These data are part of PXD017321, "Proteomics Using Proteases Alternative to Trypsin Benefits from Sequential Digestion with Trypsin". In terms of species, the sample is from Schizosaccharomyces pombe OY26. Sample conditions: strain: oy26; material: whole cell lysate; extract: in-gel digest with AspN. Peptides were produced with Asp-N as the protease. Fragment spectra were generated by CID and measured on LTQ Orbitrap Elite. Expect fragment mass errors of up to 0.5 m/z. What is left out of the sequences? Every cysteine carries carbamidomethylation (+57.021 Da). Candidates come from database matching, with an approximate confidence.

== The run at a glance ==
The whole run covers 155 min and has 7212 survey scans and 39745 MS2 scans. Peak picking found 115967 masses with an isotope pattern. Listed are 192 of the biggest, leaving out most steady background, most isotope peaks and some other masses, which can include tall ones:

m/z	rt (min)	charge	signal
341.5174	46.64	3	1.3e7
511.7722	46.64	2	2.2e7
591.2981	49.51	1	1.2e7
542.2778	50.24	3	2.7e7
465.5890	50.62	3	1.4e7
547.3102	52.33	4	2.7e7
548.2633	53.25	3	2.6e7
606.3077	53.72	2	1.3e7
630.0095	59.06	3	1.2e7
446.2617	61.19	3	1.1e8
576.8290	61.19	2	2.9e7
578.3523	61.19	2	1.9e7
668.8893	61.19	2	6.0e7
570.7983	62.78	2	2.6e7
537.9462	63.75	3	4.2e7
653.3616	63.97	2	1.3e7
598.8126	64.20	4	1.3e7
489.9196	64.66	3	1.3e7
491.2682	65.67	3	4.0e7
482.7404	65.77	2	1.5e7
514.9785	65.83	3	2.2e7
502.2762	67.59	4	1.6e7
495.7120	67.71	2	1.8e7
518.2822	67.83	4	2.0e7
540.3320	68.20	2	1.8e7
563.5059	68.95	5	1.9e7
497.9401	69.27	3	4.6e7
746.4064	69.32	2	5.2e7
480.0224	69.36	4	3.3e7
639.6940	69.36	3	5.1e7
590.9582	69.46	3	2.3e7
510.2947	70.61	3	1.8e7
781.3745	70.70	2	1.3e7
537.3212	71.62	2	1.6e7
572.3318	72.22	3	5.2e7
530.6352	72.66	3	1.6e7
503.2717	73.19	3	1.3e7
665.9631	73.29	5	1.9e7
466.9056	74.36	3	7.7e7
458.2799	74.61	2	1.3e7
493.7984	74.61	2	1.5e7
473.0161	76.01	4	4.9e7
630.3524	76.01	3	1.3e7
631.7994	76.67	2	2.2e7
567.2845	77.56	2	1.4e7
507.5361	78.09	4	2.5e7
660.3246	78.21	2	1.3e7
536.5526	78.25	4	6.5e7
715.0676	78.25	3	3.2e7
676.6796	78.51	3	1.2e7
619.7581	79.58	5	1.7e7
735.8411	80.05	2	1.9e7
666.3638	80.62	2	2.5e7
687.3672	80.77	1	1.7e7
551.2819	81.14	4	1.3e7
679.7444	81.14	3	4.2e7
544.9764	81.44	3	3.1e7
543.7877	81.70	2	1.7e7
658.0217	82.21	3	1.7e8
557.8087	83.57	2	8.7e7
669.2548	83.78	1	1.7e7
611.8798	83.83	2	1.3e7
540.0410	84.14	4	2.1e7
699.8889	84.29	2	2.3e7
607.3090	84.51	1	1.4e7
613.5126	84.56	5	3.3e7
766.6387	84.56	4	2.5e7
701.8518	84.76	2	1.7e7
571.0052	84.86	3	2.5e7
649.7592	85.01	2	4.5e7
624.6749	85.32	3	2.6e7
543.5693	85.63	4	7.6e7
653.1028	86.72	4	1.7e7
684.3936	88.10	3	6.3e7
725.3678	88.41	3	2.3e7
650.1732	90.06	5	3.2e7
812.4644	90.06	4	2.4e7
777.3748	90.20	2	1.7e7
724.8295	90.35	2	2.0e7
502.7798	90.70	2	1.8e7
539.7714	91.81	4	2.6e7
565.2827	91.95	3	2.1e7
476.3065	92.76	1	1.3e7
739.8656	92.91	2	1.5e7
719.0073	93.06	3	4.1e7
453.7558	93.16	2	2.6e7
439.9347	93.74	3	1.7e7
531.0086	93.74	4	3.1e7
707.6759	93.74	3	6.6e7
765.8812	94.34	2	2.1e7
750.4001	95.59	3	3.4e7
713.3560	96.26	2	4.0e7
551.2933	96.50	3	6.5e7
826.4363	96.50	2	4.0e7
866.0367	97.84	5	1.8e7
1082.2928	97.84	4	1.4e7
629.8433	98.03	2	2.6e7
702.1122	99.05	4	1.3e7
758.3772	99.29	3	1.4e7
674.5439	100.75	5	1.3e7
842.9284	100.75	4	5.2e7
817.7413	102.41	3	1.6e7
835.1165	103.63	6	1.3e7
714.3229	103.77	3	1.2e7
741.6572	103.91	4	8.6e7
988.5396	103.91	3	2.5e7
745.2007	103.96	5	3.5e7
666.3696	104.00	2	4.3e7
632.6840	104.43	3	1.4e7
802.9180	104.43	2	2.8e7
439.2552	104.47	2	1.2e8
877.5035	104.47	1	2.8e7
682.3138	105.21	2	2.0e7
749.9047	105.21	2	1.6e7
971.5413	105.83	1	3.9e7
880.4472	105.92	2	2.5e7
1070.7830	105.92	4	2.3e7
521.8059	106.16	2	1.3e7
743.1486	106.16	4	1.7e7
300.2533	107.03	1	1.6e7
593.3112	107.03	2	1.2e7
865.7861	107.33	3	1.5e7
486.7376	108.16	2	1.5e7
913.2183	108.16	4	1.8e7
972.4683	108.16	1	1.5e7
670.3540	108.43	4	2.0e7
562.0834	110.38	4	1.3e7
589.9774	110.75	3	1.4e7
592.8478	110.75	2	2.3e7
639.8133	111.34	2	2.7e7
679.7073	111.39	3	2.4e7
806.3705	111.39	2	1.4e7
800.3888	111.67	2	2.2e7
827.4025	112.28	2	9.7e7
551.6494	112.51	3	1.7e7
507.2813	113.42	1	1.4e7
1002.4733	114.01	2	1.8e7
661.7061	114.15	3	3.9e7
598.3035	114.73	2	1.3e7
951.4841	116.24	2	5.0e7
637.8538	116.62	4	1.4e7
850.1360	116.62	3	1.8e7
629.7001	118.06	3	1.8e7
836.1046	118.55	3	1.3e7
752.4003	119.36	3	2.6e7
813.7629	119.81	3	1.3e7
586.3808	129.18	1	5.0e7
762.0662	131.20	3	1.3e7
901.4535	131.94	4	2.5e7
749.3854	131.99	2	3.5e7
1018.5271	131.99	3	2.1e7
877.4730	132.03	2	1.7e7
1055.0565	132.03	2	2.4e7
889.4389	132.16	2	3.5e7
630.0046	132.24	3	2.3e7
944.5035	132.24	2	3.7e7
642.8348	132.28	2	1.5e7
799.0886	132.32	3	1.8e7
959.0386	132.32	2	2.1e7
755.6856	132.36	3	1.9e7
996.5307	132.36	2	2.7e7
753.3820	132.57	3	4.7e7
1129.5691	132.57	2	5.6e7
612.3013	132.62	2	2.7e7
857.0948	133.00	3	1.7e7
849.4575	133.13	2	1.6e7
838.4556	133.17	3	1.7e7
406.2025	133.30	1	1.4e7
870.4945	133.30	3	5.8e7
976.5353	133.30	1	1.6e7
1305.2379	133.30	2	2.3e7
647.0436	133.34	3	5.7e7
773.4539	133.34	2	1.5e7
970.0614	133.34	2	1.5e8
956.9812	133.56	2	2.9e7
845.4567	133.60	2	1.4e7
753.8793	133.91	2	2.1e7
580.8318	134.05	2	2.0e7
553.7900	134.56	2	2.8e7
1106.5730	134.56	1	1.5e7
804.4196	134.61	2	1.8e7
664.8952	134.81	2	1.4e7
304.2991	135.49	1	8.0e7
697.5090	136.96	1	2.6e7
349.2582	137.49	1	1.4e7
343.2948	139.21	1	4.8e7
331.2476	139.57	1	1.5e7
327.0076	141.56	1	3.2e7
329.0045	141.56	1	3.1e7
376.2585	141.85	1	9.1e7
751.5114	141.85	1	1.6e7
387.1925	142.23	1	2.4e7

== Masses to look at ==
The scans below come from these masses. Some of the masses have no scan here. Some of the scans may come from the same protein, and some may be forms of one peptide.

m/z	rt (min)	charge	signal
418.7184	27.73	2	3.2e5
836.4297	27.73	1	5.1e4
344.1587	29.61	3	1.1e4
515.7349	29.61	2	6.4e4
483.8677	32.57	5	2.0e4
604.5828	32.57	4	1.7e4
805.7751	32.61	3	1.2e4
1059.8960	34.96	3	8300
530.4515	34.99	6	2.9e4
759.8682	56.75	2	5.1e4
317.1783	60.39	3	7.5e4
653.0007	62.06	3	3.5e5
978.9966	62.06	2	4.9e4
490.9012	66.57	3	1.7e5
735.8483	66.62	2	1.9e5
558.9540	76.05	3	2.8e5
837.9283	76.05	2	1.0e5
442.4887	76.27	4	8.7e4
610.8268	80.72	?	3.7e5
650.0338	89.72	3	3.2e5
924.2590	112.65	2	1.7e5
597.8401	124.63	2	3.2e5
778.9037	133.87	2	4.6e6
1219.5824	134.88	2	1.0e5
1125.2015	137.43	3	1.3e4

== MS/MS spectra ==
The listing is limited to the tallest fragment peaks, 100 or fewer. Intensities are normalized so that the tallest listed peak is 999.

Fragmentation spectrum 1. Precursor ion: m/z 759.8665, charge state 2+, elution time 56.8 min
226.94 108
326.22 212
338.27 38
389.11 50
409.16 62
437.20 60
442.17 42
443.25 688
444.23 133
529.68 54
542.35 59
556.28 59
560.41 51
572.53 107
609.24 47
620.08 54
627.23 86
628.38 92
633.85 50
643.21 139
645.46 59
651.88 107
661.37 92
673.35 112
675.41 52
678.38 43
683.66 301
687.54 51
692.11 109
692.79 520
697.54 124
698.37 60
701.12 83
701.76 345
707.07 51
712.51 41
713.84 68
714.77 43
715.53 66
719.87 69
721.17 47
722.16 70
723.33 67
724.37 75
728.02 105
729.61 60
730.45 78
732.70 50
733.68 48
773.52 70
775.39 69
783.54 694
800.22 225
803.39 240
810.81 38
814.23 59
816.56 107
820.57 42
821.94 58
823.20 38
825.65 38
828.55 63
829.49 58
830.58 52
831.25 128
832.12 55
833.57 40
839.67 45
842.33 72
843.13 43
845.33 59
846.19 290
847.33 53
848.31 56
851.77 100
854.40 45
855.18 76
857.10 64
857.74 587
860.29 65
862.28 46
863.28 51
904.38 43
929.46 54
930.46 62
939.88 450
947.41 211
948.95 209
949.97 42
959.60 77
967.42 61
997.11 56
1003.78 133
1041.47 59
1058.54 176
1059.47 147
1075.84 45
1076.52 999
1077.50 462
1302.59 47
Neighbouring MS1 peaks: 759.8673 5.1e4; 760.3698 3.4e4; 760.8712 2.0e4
Proposed sequence: DTSKQTNATEPEVV [99%]
Peaks accounted for:
443.25  y4
673.35  y6 +TE
560.41  b5
661.37  b6 +T
775.39  b7 +N
947.41  b9 +AT
1076.52  b10 +E
542.35  b5-H2O
643.21  b6-H2O
929.46  b9-H2O
930.46  b9-NH3
1058.54  b10-H2O
651.88  y12 2+ or b12 2+
444.23  y4 isotope
1077.50  b10 isotope

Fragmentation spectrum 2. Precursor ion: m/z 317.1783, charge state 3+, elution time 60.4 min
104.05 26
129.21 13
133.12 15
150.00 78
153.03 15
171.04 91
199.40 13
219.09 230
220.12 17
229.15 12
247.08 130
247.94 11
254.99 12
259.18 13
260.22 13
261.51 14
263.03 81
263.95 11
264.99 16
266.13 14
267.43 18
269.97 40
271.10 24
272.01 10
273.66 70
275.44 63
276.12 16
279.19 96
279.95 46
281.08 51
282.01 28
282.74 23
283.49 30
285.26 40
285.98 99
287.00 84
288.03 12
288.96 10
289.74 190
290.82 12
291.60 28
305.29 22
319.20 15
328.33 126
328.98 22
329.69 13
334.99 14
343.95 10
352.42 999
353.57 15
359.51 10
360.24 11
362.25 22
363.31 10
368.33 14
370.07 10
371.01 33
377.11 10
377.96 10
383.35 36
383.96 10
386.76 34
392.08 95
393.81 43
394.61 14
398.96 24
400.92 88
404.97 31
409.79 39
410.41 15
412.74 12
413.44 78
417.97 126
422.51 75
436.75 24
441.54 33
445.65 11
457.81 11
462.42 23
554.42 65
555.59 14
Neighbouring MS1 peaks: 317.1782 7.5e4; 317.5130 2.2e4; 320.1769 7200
Proposed sequence: DMLKKALM [90%]
Peaks accounted for:
150.00  y1 +M
263.03  y2 +L
352.42  y6 2+
417.97  y7 2+ +M
279.19  y7 3+
247.08  b2 +DM
400.92  b7 2+
219.09  a2
392.08  b7-H2O 2+ or b7-NH3 2+
104.05  imm M

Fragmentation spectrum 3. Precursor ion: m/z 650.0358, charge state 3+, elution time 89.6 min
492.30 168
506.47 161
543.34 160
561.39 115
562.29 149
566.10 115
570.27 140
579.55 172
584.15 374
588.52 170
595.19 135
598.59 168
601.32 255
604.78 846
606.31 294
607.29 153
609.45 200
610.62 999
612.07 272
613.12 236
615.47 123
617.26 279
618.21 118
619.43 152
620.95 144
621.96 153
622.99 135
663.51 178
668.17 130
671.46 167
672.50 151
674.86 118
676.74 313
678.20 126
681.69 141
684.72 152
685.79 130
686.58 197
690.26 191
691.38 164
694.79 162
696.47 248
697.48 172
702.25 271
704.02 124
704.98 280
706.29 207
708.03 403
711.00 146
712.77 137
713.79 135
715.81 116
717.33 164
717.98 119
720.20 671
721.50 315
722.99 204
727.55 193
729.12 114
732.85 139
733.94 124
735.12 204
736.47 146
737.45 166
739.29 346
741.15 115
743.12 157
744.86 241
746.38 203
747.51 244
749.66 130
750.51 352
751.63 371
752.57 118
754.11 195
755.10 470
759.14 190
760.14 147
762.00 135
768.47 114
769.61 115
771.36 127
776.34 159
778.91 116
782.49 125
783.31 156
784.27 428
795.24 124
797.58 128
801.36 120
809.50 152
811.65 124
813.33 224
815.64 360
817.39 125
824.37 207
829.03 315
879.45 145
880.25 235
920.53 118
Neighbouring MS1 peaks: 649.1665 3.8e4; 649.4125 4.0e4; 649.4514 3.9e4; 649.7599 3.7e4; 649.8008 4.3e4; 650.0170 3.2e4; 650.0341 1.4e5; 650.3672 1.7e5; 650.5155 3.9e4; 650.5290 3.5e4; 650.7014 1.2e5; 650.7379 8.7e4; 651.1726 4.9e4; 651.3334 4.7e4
Proposed sequence: DGRTLKQVIQLTFEKAT [90%]
Peaks accounted for:
595.19  y5
696.47  y6 +T
809.50  y7 +L
543.34  b5
671.46  b6 +K
815.64  b14 2+
610.62  b16 3+ +KA

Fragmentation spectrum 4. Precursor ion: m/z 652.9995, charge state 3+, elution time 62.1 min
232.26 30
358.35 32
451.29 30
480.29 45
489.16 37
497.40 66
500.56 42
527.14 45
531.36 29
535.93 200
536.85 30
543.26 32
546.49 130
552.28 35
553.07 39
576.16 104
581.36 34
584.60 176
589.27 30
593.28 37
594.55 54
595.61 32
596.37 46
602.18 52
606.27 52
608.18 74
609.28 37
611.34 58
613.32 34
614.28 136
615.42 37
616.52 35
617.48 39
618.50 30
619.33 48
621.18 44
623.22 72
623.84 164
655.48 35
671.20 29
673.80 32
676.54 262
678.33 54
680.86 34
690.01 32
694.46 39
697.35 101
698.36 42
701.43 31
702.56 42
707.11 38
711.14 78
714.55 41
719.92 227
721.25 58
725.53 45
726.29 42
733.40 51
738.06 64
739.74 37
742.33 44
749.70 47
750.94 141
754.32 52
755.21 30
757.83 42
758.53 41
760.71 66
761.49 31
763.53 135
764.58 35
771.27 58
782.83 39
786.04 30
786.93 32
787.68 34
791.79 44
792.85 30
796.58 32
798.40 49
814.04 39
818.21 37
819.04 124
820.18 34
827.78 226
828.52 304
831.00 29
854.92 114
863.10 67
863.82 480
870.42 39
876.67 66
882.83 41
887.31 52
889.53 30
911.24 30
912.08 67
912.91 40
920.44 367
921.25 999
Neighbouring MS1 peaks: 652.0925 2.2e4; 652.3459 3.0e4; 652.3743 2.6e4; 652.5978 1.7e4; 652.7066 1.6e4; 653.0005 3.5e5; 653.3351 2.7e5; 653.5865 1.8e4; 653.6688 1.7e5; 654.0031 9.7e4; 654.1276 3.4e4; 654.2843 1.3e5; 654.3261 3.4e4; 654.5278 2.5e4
Proposed sequence: DKNPEIKSSAPLASSEANV [99%]
Peaks accounted for:
606.27  y6
697.35  b6
535.93  b10 2+
584.60  b11 2+ +P
676.54  b13 2+ +LA
719.92  b14 2+ +S
763.53  b15 2+ +S
827.78  b16 2+ +E
863.82  b17 2+ +A
920.44  b18 2+ +N
614.28  b18 3+
819.04  b16-H2O 2+
576.16  b17 3+ or b11-NH3 2+
854.92  b17-NH3 2+ or b17-H2O 2+
698.36  b6 isotope

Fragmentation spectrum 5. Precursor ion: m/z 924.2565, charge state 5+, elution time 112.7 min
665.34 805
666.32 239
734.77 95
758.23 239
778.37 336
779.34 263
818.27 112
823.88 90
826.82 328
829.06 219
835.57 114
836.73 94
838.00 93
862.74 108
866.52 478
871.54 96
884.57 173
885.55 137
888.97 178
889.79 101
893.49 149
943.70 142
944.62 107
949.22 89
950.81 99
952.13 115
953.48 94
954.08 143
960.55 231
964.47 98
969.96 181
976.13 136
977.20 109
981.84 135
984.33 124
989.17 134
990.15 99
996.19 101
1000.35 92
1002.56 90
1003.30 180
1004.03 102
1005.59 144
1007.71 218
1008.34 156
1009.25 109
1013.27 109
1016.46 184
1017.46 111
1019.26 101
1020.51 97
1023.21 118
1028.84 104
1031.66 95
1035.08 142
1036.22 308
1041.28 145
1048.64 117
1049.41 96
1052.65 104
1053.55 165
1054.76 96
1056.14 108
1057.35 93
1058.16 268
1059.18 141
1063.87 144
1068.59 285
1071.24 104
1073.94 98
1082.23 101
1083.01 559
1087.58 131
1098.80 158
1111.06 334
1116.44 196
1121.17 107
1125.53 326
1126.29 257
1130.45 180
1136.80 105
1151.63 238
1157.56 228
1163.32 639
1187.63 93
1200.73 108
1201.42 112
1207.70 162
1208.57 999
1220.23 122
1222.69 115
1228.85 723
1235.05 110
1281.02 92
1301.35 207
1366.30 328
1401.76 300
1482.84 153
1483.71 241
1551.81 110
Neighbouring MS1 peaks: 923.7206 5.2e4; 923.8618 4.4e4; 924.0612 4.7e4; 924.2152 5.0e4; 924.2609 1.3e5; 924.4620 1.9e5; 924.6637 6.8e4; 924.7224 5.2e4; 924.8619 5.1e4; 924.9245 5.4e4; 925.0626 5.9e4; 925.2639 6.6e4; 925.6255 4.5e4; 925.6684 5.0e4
Proposed sequence: DILLYLGSRTQREEYLYGEDWEAYHSAN[Deamidated]LLTHIGQAFSR picked at isotope +1 [45%]; or DILLYLGSRTQ[Deamidated]REEYLYGEDWEAYHSANLLTHIGQAFSR picked at isotope +1 [25%]; or DILLYLGSRTQREEYLYGEDWEAYHSANLLTHIGQ[Deamidated]AFSR picked at isotope +1 [20%]
Peaks accounted for (best match):
665.34  y6
778.37  y7 +I
1016.46  y9 +TH
1031.66  b9
1208.57  b20 2+
1301.35  b21 2+ +W
1482.84  b24 2+ +EAY
1125.53  b28 3+
1163.32  b29 3+ +L
666.32  y6 isotope
1017.46  y9 isotope

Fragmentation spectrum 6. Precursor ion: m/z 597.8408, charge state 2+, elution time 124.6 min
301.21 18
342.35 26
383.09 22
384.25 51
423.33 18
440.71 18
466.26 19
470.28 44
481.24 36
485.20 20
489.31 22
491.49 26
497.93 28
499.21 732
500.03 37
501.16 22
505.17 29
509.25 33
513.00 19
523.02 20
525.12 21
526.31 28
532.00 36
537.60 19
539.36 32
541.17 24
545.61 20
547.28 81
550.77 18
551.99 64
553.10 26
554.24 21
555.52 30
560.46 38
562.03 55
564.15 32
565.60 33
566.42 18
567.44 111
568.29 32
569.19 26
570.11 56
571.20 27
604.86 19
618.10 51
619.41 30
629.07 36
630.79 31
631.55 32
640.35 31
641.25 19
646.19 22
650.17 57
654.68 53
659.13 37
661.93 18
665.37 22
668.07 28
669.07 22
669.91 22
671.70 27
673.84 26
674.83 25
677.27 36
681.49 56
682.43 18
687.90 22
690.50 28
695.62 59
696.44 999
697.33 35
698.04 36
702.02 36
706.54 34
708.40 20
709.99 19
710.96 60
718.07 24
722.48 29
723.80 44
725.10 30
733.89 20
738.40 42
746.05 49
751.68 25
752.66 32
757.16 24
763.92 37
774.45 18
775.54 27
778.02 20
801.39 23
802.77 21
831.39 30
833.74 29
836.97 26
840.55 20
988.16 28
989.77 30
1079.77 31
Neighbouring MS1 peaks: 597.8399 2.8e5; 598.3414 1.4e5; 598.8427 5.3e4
Proposed sequence: DLQILISPAGAP [30%]
Peaks accounted for:
499.21  y6
470.28  b4
696.44  b6 +LI
481.24  y6-H2O
500.03  y6 isotope
697.33  b6 isotope

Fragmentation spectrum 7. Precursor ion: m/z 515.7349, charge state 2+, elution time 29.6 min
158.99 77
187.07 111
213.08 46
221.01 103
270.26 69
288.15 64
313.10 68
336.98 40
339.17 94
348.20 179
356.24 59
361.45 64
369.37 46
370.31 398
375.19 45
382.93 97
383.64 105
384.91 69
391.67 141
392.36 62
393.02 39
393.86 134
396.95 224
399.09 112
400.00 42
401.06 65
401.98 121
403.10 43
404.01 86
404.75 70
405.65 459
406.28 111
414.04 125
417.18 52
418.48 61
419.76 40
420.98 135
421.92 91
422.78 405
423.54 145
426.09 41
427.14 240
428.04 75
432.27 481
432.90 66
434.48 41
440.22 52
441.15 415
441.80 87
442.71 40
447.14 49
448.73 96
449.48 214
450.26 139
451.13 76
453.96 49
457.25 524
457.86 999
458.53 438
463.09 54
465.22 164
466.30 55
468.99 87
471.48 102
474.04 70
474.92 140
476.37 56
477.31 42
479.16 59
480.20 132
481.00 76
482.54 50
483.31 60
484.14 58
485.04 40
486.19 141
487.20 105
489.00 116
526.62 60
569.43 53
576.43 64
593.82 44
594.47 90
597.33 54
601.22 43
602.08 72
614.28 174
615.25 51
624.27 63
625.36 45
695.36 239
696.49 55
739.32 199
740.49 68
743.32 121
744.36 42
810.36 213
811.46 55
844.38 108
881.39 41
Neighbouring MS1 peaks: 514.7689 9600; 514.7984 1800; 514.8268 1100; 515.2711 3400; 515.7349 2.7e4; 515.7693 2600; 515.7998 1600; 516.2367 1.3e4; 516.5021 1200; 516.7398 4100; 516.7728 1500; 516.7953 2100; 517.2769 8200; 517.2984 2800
Proposed sequence: DATEKGHAAM [99%]
Peaks accounted for:
221.01  y2 +AM
486.19  y5 +GHA
614.28  y6 +K
743.32  y7 +E
844.38  y8 +T
422.78  y8 2+
458.53  y9 2+ +A
187.07  b2 +DA
288.15  b3 +T
417.18  b4 +E
739.32  b7 +KGH
370.31  b7 2+
810.36  b8 +A
405.65  b8 2+
881.39  b9 +A
441.15  b9 2+
399.09  b4-H2O
158.99  a2
400.00  b4-H2O isotope
615.25  y6 isotope
740.49  b7 isotope
744.36  y7 isotope
811.46  b8 isotope

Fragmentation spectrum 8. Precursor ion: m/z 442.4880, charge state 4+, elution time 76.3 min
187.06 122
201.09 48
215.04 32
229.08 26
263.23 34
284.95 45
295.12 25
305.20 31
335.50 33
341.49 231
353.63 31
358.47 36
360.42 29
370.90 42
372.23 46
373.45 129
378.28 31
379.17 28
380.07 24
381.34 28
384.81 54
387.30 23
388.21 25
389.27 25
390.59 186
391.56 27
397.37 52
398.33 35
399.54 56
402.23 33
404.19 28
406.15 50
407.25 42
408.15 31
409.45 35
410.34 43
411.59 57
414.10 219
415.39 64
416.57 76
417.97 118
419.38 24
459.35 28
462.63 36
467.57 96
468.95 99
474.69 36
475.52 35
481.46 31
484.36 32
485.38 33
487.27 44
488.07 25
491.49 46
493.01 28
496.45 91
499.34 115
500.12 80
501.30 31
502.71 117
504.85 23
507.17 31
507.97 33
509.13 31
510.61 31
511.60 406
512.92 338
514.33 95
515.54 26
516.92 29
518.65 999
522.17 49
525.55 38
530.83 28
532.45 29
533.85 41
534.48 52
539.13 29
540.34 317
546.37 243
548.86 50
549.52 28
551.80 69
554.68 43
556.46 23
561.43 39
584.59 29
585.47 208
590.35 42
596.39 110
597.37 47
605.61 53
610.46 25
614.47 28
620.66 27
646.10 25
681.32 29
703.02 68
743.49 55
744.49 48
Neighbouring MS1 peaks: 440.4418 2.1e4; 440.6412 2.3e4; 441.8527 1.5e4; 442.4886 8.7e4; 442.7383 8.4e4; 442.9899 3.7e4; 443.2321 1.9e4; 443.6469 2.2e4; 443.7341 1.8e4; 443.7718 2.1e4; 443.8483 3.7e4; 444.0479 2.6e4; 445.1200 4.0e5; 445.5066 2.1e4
Proposed sequence: DVMRSTKDMLKKALM [99%]
Peaks accounted for:
263.23  y2 +LM
417.97  y7 2+
518.65  y13 3+
215.04  b2 +DV
467.57  b8 2+
540.34  b14 3+
187.06  a2

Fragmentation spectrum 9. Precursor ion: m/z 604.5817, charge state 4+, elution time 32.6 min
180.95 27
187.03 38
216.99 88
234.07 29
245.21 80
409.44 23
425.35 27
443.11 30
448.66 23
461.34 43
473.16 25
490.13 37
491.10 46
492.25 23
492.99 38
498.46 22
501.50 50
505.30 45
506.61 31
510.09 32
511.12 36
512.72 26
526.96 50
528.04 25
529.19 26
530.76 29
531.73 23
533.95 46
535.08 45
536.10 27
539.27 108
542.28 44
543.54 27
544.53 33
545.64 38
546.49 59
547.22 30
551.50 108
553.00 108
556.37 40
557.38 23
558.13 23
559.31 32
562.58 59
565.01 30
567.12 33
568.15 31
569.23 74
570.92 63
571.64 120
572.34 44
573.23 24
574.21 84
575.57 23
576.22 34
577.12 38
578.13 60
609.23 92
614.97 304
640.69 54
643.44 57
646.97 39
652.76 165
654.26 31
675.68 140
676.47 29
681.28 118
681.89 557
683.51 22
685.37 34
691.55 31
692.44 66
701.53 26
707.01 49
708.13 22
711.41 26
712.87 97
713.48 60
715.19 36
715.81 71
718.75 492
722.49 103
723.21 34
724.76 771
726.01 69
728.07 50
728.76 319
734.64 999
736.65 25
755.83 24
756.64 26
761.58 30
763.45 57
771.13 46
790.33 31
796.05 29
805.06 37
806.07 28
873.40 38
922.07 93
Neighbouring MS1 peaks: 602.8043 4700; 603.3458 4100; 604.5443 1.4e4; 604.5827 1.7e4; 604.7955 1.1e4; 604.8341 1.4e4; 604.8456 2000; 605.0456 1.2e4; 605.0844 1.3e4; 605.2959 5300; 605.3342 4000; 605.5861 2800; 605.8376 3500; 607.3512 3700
Proposed sequence: DEESLPSQKKQKKVEVAKESK [99%]
Peaks accounted for:
234.07  y2 +SK
614.97  y16 3+
652.76  y17 3+ +L
681.89  y18 3+ +S
724.76  y19 3+ +E
245.21  b2 +DE
574.21  b5 +ESL
571.64  b10 2+
216.99  a2 or y2-NH3

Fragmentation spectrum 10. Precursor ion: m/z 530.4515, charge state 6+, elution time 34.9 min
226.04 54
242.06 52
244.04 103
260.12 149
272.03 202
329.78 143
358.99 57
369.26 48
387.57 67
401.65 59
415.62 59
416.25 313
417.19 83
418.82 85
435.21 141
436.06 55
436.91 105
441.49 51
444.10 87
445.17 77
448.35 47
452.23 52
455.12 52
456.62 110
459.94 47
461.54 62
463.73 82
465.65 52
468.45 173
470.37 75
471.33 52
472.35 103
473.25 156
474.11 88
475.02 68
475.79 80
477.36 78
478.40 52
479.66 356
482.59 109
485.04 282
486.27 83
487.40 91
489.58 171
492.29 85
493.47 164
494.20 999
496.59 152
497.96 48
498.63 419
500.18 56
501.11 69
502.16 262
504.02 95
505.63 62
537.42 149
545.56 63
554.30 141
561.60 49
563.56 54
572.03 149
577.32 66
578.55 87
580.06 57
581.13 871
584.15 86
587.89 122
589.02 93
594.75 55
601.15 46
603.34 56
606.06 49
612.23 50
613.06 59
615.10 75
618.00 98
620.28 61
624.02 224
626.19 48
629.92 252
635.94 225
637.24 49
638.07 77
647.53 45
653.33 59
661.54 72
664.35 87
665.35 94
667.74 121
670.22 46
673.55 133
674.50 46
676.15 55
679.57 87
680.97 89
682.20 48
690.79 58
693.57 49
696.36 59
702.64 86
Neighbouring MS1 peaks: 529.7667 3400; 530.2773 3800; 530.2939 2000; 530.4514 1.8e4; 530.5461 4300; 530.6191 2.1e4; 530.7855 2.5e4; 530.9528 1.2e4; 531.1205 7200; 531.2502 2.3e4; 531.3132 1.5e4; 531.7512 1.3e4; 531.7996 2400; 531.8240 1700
Proposed sequence: DKTKVEKLKASEGKSTSSLSSPSHSTSSKR [99%]
Peaks accounted for:
477.36  y4
665.35  y6 +ST
494.20  y9 2+ +PSH
581.13  y11 2+ +SS
244.04  b2 +DK
473.25  b4 +TK
554.30  b5-H2O

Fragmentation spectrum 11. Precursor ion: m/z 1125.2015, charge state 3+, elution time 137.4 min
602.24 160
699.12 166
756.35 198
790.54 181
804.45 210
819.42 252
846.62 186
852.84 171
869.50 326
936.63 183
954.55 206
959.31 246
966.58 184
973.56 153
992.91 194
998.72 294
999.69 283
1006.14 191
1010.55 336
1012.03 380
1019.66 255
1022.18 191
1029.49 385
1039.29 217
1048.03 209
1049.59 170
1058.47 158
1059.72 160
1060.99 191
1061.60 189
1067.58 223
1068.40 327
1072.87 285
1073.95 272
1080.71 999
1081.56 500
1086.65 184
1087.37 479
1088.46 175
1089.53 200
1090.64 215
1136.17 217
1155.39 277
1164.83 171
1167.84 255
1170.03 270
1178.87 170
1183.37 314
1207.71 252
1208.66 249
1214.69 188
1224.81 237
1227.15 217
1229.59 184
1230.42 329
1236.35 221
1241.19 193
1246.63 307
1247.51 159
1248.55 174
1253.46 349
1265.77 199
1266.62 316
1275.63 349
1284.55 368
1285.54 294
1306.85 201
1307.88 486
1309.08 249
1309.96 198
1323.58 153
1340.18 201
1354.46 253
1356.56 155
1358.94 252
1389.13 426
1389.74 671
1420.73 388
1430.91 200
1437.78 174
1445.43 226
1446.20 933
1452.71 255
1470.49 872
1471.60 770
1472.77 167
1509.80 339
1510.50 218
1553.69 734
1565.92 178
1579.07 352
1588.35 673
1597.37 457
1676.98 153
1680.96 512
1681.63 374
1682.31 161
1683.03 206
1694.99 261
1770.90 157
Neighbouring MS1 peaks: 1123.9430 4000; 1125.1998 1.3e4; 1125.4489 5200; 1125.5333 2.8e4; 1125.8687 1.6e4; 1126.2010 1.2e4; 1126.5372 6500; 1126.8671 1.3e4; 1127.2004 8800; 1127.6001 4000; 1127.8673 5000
Proposed sequence: DEGGSFYLCGPTWPLPEITSVLEEVIQSSY [90%]
Peaks accounted for:
954.55  y8
1067.58  y9 +L
1253.46  y11 +SV
756.35  b7
869.50  b8 +L
1029.49  b9 +C
1183.37  b11 +GP
1284.55  b12 +T
1470.49  b13 +W
1010.55  b18 2+
1060.99  b19 2+ +T
1389.13  b25 2+
1509.80  b27 2+ +IQ
1553.69  b28 2+ +S
1049.59  y9-H2O
1068.40  b10-H2O
1452.71  b13-H2O
1285.54  b12 isotope
1471.60  b13 isotope

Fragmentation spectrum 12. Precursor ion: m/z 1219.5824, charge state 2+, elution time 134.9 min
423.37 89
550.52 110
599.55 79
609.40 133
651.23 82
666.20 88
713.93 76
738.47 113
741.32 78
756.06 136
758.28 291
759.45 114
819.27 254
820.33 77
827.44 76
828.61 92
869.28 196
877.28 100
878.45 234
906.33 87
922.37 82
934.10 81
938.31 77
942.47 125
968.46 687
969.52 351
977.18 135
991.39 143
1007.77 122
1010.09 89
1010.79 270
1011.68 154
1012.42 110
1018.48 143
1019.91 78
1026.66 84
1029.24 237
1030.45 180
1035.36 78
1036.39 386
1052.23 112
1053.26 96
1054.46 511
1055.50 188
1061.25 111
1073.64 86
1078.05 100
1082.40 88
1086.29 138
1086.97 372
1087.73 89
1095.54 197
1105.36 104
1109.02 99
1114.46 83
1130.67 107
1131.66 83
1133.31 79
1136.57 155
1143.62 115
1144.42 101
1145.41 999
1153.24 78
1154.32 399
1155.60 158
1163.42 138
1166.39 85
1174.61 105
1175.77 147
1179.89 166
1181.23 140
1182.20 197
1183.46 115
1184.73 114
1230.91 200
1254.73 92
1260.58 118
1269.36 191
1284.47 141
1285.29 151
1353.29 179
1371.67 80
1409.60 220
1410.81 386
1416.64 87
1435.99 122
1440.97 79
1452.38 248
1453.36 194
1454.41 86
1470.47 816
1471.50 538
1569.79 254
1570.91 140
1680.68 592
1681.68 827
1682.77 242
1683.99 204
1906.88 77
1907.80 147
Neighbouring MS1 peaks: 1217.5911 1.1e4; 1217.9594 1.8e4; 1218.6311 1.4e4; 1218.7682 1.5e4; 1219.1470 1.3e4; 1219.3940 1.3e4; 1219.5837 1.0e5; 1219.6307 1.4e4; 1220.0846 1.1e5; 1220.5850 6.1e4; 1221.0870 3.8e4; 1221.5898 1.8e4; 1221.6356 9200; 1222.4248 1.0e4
Against scan 11, the neutral mass is about 935.43 Da lighter. Shared peaks include that scan's b7, b8, b9, b11, b12 and b13.
Proposed sequence: DEGGSFYLCGPTWPLPEITSVL [90%]
Peaks accounted for:
758.28  y7
968.46  y9 +PL
1409.60  y13
1569.79  y14 +C
1682.77  y15 +L
756.06  b7
869.28  b8 +L
1029.24  b9 +C
1086.29  b10 +G
1183.46  b11 +P
1284.47  b12 +T
1470.47  b13 +W
1680.68  b15 +PL
1906.88  b17 +PE
741.32  y7-NH3
1136.57  y10-H2O
1452.38  b13-H2O
759.45  y7 isotope
969.52  y9 isotope
1453.36  b13-H2O isotope
1471.50  b13 isotope
1570.91  y14 isotope

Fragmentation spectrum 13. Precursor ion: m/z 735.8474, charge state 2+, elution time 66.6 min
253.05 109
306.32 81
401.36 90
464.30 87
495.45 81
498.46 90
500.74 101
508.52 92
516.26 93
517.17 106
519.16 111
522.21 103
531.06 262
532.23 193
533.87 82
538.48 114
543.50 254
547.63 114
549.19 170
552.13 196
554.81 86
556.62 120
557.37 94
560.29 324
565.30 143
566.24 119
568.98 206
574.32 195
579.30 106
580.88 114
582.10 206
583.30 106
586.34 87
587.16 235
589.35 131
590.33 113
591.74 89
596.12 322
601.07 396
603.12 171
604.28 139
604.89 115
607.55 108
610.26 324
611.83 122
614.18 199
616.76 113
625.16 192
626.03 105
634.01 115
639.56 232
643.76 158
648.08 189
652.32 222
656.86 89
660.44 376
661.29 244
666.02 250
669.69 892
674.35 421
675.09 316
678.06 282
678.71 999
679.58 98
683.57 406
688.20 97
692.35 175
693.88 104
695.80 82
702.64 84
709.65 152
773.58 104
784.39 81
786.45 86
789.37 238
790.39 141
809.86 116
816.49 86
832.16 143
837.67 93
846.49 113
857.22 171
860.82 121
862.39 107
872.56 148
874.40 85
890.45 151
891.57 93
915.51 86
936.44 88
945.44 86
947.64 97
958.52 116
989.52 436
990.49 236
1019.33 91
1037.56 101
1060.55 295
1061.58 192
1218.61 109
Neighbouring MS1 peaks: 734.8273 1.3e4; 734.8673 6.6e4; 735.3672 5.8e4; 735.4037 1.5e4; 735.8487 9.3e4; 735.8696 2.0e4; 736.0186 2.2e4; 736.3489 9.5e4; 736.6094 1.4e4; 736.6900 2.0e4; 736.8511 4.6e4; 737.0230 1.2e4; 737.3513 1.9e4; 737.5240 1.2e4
Proposed sequence: DERMKETVASAFS [99%]
Peaks accounted for:
253.05  y2 +FS
678.71  y12 2+
401.36  b3 +DER
660.44  b5 +MK
789.37  b6 +E
890.45  b7 +T
989.52  b8 +V
1060.55  b9 +A
1218.61  b11 +SA
683.57  b12 2+ +F
790.39  b6 isotope
891.57  b7 isotope
990.49  b8 isotope
1061.58  b9 isotope

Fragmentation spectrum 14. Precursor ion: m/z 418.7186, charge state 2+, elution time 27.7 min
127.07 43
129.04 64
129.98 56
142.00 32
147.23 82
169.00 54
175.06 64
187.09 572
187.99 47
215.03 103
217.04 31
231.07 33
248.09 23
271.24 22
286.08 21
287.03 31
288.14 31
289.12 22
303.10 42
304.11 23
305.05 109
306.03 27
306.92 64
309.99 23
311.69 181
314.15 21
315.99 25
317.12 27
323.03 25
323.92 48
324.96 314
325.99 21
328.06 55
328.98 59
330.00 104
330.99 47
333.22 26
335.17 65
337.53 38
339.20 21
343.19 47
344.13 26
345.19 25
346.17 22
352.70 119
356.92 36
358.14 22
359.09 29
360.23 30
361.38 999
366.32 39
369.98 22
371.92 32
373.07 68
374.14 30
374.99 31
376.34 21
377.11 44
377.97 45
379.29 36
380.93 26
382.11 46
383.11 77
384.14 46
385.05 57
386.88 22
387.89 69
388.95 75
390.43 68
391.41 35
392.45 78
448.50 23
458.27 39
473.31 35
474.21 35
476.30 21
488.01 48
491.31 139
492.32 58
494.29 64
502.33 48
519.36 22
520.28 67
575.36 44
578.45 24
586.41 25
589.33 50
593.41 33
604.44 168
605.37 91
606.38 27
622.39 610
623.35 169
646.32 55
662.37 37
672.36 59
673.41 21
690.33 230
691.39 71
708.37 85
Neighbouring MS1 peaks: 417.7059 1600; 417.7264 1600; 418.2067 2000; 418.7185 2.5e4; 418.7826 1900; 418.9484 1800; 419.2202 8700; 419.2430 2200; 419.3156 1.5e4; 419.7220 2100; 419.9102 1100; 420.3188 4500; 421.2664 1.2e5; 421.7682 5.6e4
Proposed sequence: DVMRSTK [99%]
Peaks accounted for:
147.23  y1 +K
248.09  y2 +T
335.17  y3 +S
491.31  y4 +R
622.39  y5 +M
311.69  y5 2+
361.38  y6 2+ +V
215.03  b2 +DV
502.33  b4 +MR
589.33  b5 +S
690.33  b6 +T
473.31  y4-H2O
672.36  b6-H2O
187.09  a2
492.32  y4 isotope
623.35  y5 isotope
673.41  b6-H2O isotope
691.39  b6 isotope

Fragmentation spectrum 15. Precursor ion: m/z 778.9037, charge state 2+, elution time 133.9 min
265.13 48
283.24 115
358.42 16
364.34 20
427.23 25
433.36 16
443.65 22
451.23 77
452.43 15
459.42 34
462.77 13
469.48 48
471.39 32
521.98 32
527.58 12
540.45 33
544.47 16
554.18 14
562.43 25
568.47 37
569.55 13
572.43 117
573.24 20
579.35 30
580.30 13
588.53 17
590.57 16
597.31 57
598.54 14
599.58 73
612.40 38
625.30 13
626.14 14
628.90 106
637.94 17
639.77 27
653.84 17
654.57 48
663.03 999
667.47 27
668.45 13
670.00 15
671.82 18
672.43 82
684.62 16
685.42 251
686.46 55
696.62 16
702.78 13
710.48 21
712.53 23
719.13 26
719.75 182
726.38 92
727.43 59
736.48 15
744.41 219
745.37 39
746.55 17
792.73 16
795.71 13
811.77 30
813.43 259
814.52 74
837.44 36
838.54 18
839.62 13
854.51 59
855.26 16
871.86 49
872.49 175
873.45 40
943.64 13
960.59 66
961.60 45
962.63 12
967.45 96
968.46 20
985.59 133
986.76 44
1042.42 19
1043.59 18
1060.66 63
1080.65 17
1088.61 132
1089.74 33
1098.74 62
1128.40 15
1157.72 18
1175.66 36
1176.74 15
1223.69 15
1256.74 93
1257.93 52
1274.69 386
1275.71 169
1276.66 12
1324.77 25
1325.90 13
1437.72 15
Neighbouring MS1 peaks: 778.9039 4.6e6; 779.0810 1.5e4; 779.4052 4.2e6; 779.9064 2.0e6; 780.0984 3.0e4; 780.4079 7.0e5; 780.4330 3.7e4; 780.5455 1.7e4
Proposed sequence: DVPFLLQFQSVYT [99%]
Peaks accounted for:
283.24  y2 +YT
597.31  y5 +QSV
744.41  y6 +F
872.49  y7 +Q
985.59  y8 +L
1098.74  y9 +L
459.42  b4
572.43  b5 +L
685.42  b6 +L
813.43  b7 +Q
960.59  b8 +F
1088.61  b9 +Q
1175.66  b10 +S
1274.69  b11 +V
265.13  y2-H2O
364.34  y3-H2O
451.23  y4-H2O
579.35  y5-H2O
726.38  y6-H2O
854.51  y7-H2O
1324.77  y11-H2O
663.03  y11-H2O 2+
667.47  b6-H2O
1256.74  b11-H2O
1060.66  a9
452.43  y4-H2O isotope
573.24  b5 isotope
668.45  b6-H2O isotope
686.46  b6 isotope
745.37  y6 isotope
814.52  b7 isotope
873.45  y7 isotope
961.60  b8 isotope
986.76  y8 isotope
1089.74  b9 isotope
1176.74  b10 isotope
1257.93  b11-H2O isotope
1275.71  b11 isotope
1325.90  y11-H2O isotope

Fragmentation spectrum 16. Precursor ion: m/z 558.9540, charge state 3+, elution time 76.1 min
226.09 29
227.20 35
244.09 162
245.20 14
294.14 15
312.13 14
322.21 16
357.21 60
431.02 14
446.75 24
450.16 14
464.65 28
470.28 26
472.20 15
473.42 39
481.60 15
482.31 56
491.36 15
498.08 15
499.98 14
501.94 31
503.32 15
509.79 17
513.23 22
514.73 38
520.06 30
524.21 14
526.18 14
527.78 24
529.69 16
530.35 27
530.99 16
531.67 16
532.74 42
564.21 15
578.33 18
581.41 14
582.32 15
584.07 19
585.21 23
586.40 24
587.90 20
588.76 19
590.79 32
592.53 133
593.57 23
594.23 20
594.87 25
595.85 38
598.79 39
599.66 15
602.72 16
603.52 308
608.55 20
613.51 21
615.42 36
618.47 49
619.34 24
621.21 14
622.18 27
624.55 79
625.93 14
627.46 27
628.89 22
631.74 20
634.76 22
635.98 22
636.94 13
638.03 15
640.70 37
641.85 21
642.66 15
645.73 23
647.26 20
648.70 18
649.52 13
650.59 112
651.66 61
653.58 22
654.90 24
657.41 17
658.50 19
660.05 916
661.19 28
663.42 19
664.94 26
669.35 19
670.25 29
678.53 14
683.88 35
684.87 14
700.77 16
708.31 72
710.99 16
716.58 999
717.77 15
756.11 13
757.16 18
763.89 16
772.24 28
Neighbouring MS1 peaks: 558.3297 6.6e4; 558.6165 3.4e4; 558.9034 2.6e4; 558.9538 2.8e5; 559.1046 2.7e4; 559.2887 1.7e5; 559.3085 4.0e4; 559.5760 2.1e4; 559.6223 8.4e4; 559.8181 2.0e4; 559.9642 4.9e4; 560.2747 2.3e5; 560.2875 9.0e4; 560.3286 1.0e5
Proposed sequence: DQILEIAMQSRKEN [95%]
Peaks accounted for:
603.52  y10 2+
660.05  y11 2+ +L
716.58  y12 2+ +I
244.09  b2 +DQ
357.21  b3 +I
470.28  b4 +L

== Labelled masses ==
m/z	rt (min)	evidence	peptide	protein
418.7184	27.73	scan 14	DVMRSTK	SPCC584.01c
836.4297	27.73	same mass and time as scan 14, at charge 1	DVMRSTK	SPCC584.01c
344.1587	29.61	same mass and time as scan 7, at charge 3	DATEKGHAAM	tif471
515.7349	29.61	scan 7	DATEKGHAAM	tif471
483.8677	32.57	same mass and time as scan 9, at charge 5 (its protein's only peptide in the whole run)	DEESLPSQKKQKKVEVAKESK	SPAC8F11.04 (rests on one peptide)
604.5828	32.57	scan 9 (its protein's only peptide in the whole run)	DEESLPSQKKQKKVEVAKESK	SPAC8F11.04 (rests on one peptide)
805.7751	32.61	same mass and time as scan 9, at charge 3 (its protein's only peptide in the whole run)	DEESLPSQKKQKKVEVAKESK	SPAC8F11.04 (rests on one peptide)
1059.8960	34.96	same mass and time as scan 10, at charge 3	DKTKVEKLKASEGKSTSSLSSPSHSTSSKR	tif471
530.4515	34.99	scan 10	DKTKVEKLKASEGKSTSSLSSPSHSTSSKR	tif471
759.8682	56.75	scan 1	DTSKQTNATEPEVV	tif471
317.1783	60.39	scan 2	DMLKKALM	SPCC584.01c
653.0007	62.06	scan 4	DKNPEIKSSAPLASSEANV	tif471
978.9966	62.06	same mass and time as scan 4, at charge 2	DKNPEIKSSAPLASSEANV	tif471
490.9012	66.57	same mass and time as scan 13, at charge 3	DERMKETVASAFS	tif471
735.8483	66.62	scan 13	DERMKETVASAFS	tif471
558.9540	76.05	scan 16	DQILEIAMQSRKEN	tif471
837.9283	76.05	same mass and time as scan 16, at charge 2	DQILEIAMQSRKEN	tif471
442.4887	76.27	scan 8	DVMRSTKDMLKKALM	SPCC584.01c
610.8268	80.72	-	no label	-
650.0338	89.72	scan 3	DGRTLKQVIQLTFEKAT	tif471
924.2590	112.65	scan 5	DILLYLGSRTQREEYLYGEDWEAYHSAN[Deamidated]LLTHIGQAFSR picked at isotope +1 (uncertain)	SPCC584.01c
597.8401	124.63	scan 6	DLQILISPAGAP (only a guess)	SPCC584.01c, if the peptide is right
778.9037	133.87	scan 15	DVPFLLQFQSVYT	tif471
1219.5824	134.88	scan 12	DEGGSFYLCGPTWPLPEITSVL	SPCC584.01c
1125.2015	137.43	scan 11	DEGGSFYLCGPTWPLPEITSVLEEVIQSSY	SPCC584.01c

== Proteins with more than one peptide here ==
- Scans 1, 3, 4, 7, 10, 13, 15 and 16: 8 peptides of Eukaryotic translation initiation factor 4 gamma (tif471, Q10475). These scans cover residues 710-772, 831-843, 851-863, 1029-1059 and 1202-1211 of its 1403 residues.
- Scans 2, 5, 8, 11, 12 and 14: 6 peptides of Probable sulfite reductase [NADPH] flavoprotein component (SPCC584.01c, Q09878). These scans cover residues 890-928 and 938-982 of its 1006 residues. Scan 6 may belong here too.